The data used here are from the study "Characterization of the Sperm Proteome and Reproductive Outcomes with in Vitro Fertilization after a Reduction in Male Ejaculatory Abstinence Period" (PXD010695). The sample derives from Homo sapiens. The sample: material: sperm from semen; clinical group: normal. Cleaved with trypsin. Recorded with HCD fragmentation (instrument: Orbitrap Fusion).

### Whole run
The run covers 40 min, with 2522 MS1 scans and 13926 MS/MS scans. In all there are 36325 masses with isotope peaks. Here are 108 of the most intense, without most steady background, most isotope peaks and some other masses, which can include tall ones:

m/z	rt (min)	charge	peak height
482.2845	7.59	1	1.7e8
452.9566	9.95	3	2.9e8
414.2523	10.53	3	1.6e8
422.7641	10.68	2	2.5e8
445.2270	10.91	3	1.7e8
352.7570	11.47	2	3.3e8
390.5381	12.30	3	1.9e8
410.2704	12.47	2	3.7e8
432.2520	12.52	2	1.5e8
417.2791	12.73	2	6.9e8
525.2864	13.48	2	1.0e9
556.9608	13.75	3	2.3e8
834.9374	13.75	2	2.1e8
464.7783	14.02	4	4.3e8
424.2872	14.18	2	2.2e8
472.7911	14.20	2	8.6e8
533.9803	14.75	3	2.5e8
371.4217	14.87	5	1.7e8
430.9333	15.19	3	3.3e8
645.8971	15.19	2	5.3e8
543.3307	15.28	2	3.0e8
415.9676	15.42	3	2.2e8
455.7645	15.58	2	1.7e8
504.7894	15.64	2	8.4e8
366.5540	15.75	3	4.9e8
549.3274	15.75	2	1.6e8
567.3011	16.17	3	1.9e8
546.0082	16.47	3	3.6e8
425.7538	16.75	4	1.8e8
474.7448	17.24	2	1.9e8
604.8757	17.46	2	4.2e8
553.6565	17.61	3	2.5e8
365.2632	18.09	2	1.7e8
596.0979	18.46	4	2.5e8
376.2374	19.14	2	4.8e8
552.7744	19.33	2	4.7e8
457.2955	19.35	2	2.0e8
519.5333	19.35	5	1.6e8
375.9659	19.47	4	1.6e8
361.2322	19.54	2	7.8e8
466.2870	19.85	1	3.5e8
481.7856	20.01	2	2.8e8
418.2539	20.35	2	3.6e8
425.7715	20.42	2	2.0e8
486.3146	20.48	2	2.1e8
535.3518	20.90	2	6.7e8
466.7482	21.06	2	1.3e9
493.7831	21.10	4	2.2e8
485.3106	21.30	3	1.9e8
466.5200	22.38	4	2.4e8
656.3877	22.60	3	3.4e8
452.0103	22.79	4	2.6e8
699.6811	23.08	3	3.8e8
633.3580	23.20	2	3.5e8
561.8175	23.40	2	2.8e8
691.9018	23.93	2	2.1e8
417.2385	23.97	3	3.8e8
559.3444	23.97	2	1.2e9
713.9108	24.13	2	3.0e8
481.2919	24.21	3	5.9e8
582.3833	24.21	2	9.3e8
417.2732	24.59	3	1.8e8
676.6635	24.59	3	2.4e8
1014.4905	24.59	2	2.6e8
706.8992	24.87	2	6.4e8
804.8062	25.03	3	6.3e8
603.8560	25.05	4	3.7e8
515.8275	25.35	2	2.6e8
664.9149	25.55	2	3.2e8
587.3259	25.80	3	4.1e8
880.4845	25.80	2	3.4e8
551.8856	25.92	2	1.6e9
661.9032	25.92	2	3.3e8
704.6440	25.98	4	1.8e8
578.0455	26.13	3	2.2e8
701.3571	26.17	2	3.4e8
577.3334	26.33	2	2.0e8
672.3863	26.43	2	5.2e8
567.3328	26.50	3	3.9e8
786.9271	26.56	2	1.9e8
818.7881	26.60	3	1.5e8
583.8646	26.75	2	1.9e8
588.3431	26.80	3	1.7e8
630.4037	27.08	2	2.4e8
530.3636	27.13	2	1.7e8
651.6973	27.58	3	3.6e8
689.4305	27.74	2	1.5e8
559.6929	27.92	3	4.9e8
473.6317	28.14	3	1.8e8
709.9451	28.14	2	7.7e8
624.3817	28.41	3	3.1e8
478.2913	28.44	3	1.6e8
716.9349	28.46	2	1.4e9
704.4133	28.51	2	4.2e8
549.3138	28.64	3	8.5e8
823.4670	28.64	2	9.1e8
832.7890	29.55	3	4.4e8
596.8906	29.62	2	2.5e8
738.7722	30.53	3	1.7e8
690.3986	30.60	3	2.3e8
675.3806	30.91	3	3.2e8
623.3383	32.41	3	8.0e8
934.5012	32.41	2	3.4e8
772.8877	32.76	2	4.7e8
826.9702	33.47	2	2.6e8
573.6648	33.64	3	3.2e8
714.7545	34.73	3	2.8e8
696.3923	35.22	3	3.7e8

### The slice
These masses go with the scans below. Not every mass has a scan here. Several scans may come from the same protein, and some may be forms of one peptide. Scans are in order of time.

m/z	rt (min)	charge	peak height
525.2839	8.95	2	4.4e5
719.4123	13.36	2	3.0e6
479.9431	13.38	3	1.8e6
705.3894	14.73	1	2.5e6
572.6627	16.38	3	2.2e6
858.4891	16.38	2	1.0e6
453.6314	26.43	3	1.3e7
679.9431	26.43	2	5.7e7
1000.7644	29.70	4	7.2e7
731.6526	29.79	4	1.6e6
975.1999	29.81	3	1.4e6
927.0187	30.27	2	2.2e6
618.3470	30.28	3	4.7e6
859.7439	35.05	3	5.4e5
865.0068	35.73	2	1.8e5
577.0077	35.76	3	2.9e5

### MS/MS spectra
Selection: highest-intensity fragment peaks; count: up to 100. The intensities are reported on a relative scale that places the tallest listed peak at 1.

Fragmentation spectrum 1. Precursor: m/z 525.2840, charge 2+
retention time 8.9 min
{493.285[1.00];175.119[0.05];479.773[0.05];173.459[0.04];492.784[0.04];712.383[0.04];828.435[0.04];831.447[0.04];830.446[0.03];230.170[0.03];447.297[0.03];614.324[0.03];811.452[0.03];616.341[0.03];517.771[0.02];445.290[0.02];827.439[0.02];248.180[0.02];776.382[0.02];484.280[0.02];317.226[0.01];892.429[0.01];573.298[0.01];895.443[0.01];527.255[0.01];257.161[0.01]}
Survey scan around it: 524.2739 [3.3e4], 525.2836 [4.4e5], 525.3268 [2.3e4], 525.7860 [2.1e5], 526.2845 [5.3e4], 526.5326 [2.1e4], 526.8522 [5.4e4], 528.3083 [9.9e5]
Putative peptide: (tmt)-GM(ox)PSSAVR (prob. 90%)
Source protein: Sperm-associated antigen 16 protein (SPAG16, Q8N0X2)
Fragment ions: {"175.119": "y1", "230.170": "tag ion", "257.161": "y2-NH3", "493.285": "prec-CH4SO^2+", "616.341": "y6", "712.383": "b6-CH4SO", "776.382": "b6", "811.452": "b7-CH4SO"}

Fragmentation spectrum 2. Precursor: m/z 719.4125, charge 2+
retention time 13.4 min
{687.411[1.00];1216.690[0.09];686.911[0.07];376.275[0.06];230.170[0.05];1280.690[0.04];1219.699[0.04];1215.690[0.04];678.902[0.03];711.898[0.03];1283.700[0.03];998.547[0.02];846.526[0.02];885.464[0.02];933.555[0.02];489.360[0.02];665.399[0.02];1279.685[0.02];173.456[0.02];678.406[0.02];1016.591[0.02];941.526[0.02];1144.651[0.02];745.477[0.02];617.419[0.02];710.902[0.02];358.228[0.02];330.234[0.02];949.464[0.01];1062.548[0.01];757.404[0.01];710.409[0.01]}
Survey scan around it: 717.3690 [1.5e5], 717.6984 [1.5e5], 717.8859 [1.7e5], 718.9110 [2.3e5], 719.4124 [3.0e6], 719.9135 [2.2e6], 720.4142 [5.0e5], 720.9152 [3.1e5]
Putative peptide: (tmt)-GAM(ox)STQQIK(tmt) (prob. 90%)
Source protein: Alanine--tRNA ligase, cytoplasmic (AARS1, P49588)
Fragment ions: {"230.170": "tag ion", "330.234": "a2", "358.228": "b2", "376.275": "y1", "489.360": "y2", "617.419": "y3", "687.411": "prec-CH4SO^2+", "710.409": "prec-H2O^2+", "710.902": "prec-NH3^2+", "745.477": "y4", "757.404": "b6-CH4SO", "846.526": "y5", "885.464": "b7-CH4SO", "933.555": "y6", "949.464": "b7", "998.547": "b8-CH4SO", "1016.591": "y7-CH4SO", "1062.548": "b8"}

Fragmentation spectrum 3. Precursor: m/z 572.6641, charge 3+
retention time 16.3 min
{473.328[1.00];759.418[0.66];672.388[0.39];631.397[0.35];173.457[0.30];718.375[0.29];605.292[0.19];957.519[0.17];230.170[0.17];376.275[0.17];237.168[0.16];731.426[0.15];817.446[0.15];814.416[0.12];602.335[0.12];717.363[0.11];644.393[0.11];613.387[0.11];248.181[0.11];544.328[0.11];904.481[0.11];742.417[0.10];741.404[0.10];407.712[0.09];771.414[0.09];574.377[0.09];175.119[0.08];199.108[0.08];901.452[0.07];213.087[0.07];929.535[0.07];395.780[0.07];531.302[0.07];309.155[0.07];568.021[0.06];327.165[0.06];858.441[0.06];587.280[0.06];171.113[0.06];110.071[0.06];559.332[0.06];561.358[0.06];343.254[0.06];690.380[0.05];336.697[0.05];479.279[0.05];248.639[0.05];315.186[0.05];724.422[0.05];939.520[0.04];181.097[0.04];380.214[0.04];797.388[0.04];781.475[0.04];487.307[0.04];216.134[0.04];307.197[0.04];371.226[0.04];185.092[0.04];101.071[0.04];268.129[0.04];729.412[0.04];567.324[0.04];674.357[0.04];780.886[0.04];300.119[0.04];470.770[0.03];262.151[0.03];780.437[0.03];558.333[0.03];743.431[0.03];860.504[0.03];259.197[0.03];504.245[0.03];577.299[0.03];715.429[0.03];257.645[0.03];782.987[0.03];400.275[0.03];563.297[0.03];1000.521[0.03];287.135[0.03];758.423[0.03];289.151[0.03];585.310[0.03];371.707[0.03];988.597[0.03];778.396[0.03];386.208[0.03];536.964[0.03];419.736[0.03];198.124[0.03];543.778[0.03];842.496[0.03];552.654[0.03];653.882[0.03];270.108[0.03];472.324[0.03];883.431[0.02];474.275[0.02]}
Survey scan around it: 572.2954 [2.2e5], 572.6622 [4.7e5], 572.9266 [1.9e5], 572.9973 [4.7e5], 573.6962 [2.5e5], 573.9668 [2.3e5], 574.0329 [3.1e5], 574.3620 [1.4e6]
Putative peptide: (tmt)-LGSGQSPTQGTPK(tmt) (prob. 99%)
Source protein: Leucine-rich repeat-containing protein 71 (LRRC71, Q8N4P6)
Fragment ions: {"101.071": "Imm-Q", "171.113": "int. PT-CO", "181.097": "int. PT-H2O", "185.092": "int. SP", "199.108": "int. PT", "230.170": "tag ion", "237.168": "y2^2+", "287.135": "int. TQG", "307.197": "y4-H2O^2+", "309.155": "int. PTQ-H2O", "327.165": "int. PTQ", "343.254": "b1", "371.226": "y5-H2O^2+", "376.275": "y1", "400.275": "b2", "470.770": "y7-NH3^2+", "473.328": "y2", "479.279": "y7^2+", "487.307": "b3", "544.328": "b4", "574.377": "y3", "613.387": "y4-H2O", "631.397": "y4", "644.393": "a5", "672.388": "b5", "731.426": "a6", "741.404": "b6-H2O", "759.418": "b6", "842.496": "y6-H2O", "860.504": "y6", "957.519": "b8"}

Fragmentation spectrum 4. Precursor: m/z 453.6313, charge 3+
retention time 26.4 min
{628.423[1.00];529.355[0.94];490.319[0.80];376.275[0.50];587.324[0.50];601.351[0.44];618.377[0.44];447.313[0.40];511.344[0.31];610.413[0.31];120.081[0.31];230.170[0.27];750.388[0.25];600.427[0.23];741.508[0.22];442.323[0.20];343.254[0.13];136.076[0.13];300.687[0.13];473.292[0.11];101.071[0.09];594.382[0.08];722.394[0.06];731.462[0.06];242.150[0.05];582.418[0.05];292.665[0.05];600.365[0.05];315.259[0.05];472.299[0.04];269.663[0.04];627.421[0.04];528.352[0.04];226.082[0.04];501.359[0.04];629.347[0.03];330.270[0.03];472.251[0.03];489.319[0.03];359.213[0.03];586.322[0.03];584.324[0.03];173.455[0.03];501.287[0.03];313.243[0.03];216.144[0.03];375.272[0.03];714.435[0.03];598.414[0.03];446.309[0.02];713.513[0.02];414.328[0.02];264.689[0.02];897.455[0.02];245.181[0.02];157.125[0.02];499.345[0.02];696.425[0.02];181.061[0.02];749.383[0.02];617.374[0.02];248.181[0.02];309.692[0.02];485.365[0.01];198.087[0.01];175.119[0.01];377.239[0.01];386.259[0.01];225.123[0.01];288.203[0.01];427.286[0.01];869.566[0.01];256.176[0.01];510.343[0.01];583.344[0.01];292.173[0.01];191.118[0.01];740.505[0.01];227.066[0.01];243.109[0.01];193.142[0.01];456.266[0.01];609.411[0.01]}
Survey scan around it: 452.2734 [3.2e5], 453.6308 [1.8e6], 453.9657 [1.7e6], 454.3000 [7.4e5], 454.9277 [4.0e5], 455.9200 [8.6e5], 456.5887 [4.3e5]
Putative peptide: (tmt)-LVSVLQNK(tmt) (prob. 99%)
Source protein: Alanine--tRNA ligase, cytoplasmic (AARS1, P49588)
Fragment ions: {"101.071": "Imm-Q", "230.170": "tag ion", "242.150": "int. LQ", "243.109": "int. QN", "309.692": "y3^2+", "315.259": "a1", "343.254": "b1", "376.275": "y1", "414.328": "a2", "442.323": "b2", "473.292": "y2-NH3", "490.319": "y2", "501.359": "a3", "511.344": "b3-H2O", "529.355": "b3", "600.365": "y3-H2O", "600.427": "a4", "601.351": "y3-NH3", "610.413": "b4-H2O", "618.377": "y3", "628.423": "b4", "713.513": "a5", "714.435": "y4-NH3", "731.462": "y4", "741.508": "b5", "869.566": "b6"}

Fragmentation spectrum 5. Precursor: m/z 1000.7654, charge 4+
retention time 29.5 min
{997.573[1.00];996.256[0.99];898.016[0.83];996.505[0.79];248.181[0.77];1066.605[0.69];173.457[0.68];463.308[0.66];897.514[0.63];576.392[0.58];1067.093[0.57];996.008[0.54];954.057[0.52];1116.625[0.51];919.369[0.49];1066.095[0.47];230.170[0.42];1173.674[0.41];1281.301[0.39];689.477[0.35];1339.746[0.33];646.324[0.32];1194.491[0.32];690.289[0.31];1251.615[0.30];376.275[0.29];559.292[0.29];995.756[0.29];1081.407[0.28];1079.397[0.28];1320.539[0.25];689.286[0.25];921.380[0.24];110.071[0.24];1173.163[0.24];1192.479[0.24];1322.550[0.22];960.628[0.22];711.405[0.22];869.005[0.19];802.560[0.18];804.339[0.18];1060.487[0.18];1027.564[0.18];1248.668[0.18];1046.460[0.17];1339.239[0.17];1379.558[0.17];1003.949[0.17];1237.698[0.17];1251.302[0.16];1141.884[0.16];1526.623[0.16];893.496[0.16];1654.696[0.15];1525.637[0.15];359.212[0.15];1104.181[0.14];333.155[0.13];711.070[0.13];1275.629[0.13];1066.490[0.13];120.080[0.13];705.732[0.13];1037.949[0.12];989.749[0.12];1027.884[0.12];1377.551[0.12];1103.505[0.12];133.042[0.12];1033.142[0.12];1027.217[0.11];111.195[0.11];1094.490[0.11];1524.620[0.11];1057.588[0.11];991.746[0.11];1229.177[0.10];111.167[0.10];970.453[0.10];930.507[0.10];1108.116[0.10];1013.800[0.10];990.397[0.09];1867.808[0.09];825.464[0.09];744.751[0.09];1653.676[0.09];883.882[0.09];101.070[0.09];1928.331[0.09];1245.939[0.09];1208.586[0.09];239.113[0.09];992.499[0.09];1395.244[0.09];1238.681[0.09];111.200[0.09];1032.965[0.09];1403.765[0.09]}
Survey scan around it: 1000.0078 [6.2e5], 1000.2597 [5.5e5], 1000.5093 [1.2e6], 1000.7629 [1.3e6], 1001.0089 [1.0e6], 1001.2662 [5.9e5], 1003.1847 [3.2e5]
Putative peptide: no confident match

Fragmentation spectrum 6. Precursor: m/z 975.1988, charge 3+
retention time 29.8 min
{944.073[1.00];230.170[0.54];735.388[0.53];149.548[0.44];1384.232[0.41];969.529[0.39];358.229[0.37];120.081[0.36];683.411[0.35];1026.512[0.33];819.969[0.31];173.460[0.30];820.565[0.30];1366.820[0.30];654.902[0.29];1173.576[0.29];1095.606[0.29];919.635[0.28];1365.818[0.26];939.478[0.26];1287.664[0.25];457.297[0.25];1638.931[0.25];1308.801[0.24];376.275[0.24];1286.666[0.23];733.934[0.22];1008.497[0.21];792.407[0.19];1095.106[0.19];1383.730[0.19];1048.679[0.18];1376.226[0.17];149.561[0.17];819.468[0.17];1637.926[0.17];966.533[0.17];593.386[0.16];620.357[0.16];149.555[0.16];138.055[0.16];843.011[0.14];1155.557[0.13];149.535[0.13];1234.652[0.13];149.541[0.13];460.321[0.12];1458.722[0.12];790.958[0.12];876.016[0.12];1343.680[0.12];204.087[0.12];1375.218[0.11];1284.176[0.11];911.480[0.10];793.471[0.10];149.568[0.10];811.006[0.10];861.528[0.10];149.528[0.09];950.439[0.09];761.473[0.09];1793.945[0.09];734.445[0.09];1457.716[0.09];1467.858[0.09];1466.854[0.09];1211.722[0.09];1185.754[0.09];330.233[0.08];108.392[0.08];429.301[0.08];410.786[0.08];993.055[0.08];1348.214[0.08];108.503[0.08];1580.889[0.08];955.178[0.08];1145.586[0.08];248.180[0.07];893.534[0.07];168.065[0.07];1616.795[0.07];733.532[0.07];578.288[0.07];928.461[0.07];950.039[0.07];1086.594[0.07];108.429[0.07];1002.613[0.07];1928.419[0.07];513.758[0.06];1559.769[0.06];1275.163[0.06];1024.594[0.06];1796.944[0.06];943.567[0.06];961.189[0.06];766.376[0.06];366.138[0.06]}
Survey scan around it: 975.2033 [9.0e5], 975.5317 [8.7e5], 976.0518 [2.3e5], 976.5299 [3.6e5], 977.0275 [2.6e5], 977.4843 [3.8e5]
Putative peptide: (tmt)-QVYDGFSFIGNTGPYEVSK(tmt)K(tmt) (prob. 99%)
Source protein: Translin-associated protein X (TSNAX, Q99598)
Fragment ions: {"120.081": "Imm-F", "230.170": "tag ion", "330.233": "a1", "358.229": "b1", "376.275": "y1", "410.786": "y3^2+", "429.301": "a2", "457.297": "b2", "460.321": "y4^2+", "620.357": "b3", "654.902": "y7^2+", "683.411": "y8^2+", "733.532": "y2", "733.934": "y9^2+", "735.388": "b4", "790.958": "y10^2+", "792.407": "b5", "819.468": "y11^2+", "819.969": "y11^2+ isotope", "820.565": "y3", "876.016": "y12^2+", "911.480": "a6", "919.635": "y4", "939.478": "b6", "969.529": "prec-NH3^3+", "993.055": "y14^2+", "1008.497": "b7-H2O", "1026.512": "b7", "1048.679": "y5", "1086.594": "y16-NH3^2+", "1095.106": "y16^2+", "1095.606": "y16^2+ isotope", "1145.586": "a8", "1155.557": "b8-H2O", "1173.576": "b8", "1275.163": "y19-NH3^2+", "1286.666": "b9", "1287.664": "b9 isotope", "1308.801": "y7", "1343.680": "b10", "1365.818": "y8", "1366.820": "y8 isotope", "1457.716": "b11", "1458.722": "b11 isotope", "1466.854": "y9", "1467.858": "y9 isotope", "1580.889": "y10", "1637.926": "y11", "1638.931": "y11 isotope"}

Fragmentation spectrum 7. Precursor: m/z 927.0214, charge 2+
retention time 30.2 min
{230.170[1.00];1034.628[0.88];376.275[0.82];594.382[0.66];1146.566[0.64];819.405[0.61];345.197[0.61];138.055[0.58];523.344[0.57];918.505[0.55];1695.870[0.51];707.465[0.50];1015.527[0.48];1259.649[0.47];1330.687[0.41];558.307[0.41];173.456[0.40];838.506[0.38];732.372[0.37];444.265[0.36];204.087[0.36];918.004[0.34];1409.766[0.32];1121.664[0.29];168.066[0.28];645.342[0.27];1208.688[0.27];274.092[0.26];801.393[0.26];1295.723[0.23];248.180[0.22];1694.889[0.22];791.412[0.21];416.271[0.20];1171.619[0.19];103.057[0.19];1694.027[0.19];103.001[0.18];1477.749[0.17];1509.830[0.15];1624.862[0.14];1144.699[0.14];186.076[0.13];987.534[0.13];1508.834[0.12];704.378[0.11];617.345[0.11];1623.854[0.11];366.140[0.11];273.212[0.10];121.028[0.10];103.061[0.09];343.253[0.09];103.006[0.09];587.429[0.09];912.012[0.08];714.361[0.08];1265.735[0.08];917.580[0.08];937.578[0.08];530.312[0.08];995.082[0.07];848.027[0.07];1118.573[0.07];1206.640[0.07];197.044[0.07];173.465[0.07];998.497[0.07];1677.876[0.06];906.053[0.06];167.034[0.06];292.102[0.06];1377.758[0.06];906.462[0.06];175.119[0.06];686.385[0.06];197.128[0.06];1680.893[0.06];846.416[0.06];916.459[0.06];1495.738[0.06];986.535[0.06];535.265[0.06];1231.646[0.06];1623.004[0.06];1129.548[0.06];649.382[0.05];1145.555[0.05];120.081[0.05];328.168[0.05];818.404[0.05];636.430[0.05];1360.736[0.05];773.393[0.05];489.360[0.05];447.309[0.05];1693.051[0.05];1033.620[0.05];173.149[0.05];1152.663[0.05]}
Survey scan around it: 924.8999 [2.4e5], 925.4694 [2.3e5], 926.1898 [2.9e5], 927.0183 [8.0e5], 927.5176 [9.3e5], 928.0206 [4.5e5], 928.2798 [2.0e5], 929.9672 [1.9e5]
Putative peptide: (tmt)-DVNSSSPVMLAFK(tmt) (prob. 99%)
Source protein: Translin-associated protein X (TSNAX, Q99598)
Fragment ions: {"120.081": "Imm-F", "197.128": "int. PV", "230.170": "tag ion", "328.168": "int. PVM", "345.197": "b1", "376.275": "y1", "416.271": "a2", "444.265": "b2", "523.344": "y2", "530.312": "a3", "558.307": "b3", "594.382": "y3", "617.345": "a4", "645.342": "b4", "704.378": "a5", "707.465": "y4", "714.361": "b5-H2O", "732.372": "b5", "791.412": "a6", "801.393": "b6-H2O", "819.405": "b6", "838.506": "y5", "916.459": "b7", "918.004": "prec-H2O^2+", "918.505": "prec-NH3^2+", "937.578": "y6", "987.534": "a8", "998.497": "b8-NH3", "1015.527": "b8", "1034.628": "y7", "1118.573": "a9", "1121.664": "y8", "1129.548": "b9-NH3", "1146.566": "b9", "1208.688": "y9", "1259.649": "b10", "1295.723": "y10", "1330.687": "b11", "1409.766": "y11", "1477.749": "b12", "1508.834": "y12", "1509.830": "y12 isotope"}

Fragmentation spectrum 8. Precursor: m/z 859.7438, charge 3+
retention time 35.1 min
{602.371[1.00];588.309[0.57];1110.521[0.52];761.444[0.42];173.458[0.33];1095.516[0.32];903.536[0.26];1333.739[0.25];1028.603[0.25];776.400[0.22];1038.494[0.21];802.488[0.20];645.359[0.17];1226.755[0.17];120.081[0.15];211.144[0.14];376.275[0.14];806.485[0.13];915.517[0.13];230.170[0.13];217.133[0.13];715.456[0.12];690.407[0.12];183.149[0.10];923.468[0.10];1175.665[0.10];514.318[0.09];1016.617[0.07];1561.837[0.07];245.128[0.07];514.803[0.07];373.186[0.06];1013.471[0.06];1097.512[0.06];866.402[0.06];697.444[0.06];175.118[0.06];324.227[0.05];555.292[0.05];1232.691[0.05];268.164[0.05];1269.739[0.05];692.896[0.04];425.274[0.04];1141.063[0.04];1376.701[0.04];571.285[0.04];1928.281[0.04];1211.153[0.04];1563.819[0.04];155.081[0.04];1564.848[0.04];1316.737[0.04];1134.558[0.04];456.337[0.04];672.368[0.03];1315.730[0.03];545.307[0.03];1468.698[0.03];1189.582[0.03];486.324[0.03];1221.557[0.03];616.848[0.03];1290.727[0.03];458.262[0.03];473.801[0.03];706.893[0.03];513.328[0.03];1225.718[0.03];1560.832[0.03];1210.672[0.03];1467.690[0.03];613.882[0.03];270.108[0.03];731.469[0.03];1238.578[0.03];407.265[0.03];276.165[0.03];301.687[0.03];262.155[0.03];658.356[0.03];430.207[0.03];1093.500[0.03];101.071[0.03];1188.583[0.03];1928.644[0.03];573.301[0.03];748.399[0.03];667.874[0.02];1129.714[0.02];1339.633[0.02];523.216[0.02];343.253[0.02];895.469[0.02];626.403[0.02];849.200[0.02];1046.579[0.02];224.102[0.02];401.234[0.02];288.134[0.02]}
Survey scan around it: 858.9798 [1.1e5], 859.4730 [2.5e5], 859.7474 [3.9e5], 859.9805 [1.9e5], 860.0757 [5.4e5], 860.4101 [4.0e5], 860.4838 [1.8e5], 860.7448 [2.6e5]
Putative peptide: (tmt)-NGIMMFDGPFQPFYDPSTQR (prob. 99%)
Source protein: UBX domain-containing protein 11 (UBXN11, Q5T124)
Fragment ions: {"101.071": "Imm-Q", "120.081": "Imm-F", "175.118": "y1", "230.170": "tag ion", "270.108": "int. DGP", "373.186": "int. PFQ", "401.234": "b2", "430.207": "int. GPFQ", "486.324": "a3", "514.318": "b3", "523.216": "int. PFYD", "571.285": "y5-NH3", "588.309": "y5", "645.359": "b4", "776.400": "b5", "866.402": "y7", "895.469": "a6", "923.468": "b6", "1013.471": "y8", "1038.494": "b7", "1093.500": "y9-NH3", "1095.516": "b8", "1110.521": "y9", "1221.557": "y10-NH3", "1238.578": "y10", "1339.633": "b10", "1467.690": "b11", "1468.698": "b11 isotope"}

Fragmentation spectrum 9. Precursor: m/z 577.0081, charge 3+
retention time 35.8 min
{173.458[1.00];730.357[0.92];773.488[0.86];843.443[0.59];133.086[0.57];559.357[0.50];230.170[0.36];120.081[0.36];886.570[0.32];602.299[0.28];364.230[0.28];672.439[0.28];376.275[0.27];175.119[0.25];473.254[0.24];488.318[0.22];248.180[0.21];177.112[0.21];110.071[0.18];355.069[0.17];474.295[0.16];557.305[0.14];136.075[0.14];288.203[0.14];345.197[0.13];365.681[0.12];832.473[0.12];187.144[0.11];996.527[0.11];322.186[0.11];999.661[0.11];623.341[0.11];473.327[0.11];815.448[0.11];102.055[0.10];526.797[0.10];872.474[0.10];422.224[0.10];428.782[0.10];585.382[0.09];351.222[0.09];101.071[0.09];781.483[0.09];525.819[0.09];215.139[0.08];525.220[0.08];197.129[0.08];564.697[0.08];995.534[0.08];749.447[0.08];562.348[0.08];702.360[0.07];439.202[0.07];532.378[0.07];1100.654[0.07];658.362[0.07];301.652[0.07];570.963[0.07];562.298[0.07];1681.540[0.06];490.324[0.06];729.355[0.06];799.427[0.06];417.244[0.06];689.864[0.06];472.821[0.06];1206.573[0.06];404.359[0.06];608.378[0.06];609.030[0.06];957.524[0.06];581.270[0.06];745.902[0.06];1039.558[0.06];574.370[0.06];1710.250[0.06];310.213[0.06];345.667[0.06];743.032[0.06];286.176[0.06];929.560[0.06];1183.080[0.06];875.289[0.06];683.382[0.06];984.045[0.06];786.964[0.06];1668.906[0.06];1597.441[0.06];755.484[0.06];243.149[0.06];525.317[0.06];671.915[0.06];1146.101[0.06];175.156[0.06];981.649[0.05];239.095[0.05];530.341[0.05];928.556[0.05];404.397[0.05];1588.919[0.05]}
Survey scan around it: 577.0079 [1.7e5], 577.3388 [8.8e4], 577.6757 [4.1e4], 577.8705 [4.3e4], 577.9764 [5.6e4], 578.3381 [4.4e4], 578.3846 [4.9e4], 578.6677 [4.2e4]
Putative peptide: (tmt)-N(deam)QEQLLTLASILR (prob. 99%)
Source protein: Heme-binding protein 2 (HEBP2, Q9Y5Z4)
Fragment ions: {"101.071": "Imm-Q", "102.055": "Imm-E", "175.119": "y1", "230.170": "tag ion", "286.176": "int. TLA", "288.203": "y2", "345.197": "b1", "473.254": "b2", "488.318": "y4", "559.357": "y5", "602.299": "b3", "672.439": "y6", "702.360": "a4", "730.357": "b4", "755.484": "y7-H2O", "773.488": "y7", "815.448": "a5", "843.443": "b5", "886.570": "y8", "981.649": "y9-H2O", "999.661": "y9", "1039.558": "b7-H2O"}

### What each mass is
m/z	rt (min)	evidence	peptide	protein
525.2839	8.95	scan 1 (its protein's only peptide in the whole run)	(tmt)-GM(ox)PSSAVR	SPAG16 (rests on one peptide)
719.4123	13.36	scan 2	(tmt)-GAM(ox)STQQIK(tmt)	AARS1
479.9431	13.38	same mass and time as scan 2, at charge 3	(tmt)-GAM(ox)STQQIK(tmt)	AARS1
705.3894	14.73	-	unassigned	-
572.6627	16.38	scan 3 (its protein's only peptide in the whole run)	(tmt)-LGSGQSPTQGTPK(tmt)	LRRC71 (rests on one peptide)
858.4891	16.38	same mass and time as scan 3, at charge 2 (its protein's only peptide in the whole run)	(tmt)-LGSGQSPTQGTPK(tmt)	LRRC71 (rests on one peptide)
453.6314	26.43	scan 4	(tmt)-LVSVLQNK(tmt)	AARS1
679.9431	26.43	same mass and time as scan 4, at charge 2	(tmt)-LVSVLQNK(tmt)	AARS1
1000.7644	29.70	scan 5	unassigned	-
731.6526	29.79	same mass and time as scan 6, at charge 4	(tmt)-QVYDGFSFIGNTGPYEVSK(tmt)K(tmt)	TSNAX
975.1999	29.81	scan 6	(tmt)-QVYDGFSFIGNTGPYEVSK(tmt)K(tmt)	TSNAX
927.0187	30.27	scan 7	(tmt)-DVNSSSPVMLAFK(tmt)	TSNAX
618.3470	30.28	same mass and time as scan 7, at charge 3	(tmt)-DVNSSSPVMLAFK(tmt)	TSNAX
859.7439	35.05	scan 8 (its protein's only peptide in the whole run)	(tmt)-NGIMMFDGPFQPFYDPSTQR	UBXN11 (rests on one peptide)
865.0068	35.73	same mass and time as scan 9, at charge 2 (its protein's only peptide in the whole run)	(tmt)-N(deam)QEQLLTLASILR	HEBP2 (rests on one peptide)
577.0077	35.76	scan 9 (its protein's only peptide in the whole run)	(tmt)-N(deam)QEQLLTLASILR	HEBP2 (rests on one peptide)

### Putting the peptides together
- Scans 2 and 4: 2 peptides of Alanine--tRNA ligase, cytoplasmic (AARS1, P49588). These scans cover residues 247-254 and 642-650 of its 968 residues.
- Scans 6 and 7: 2 peptides of Translin-associated protein X (TSNAX, Q99598). These scans cover residues 28-40 and 223-242 of its 290 residues.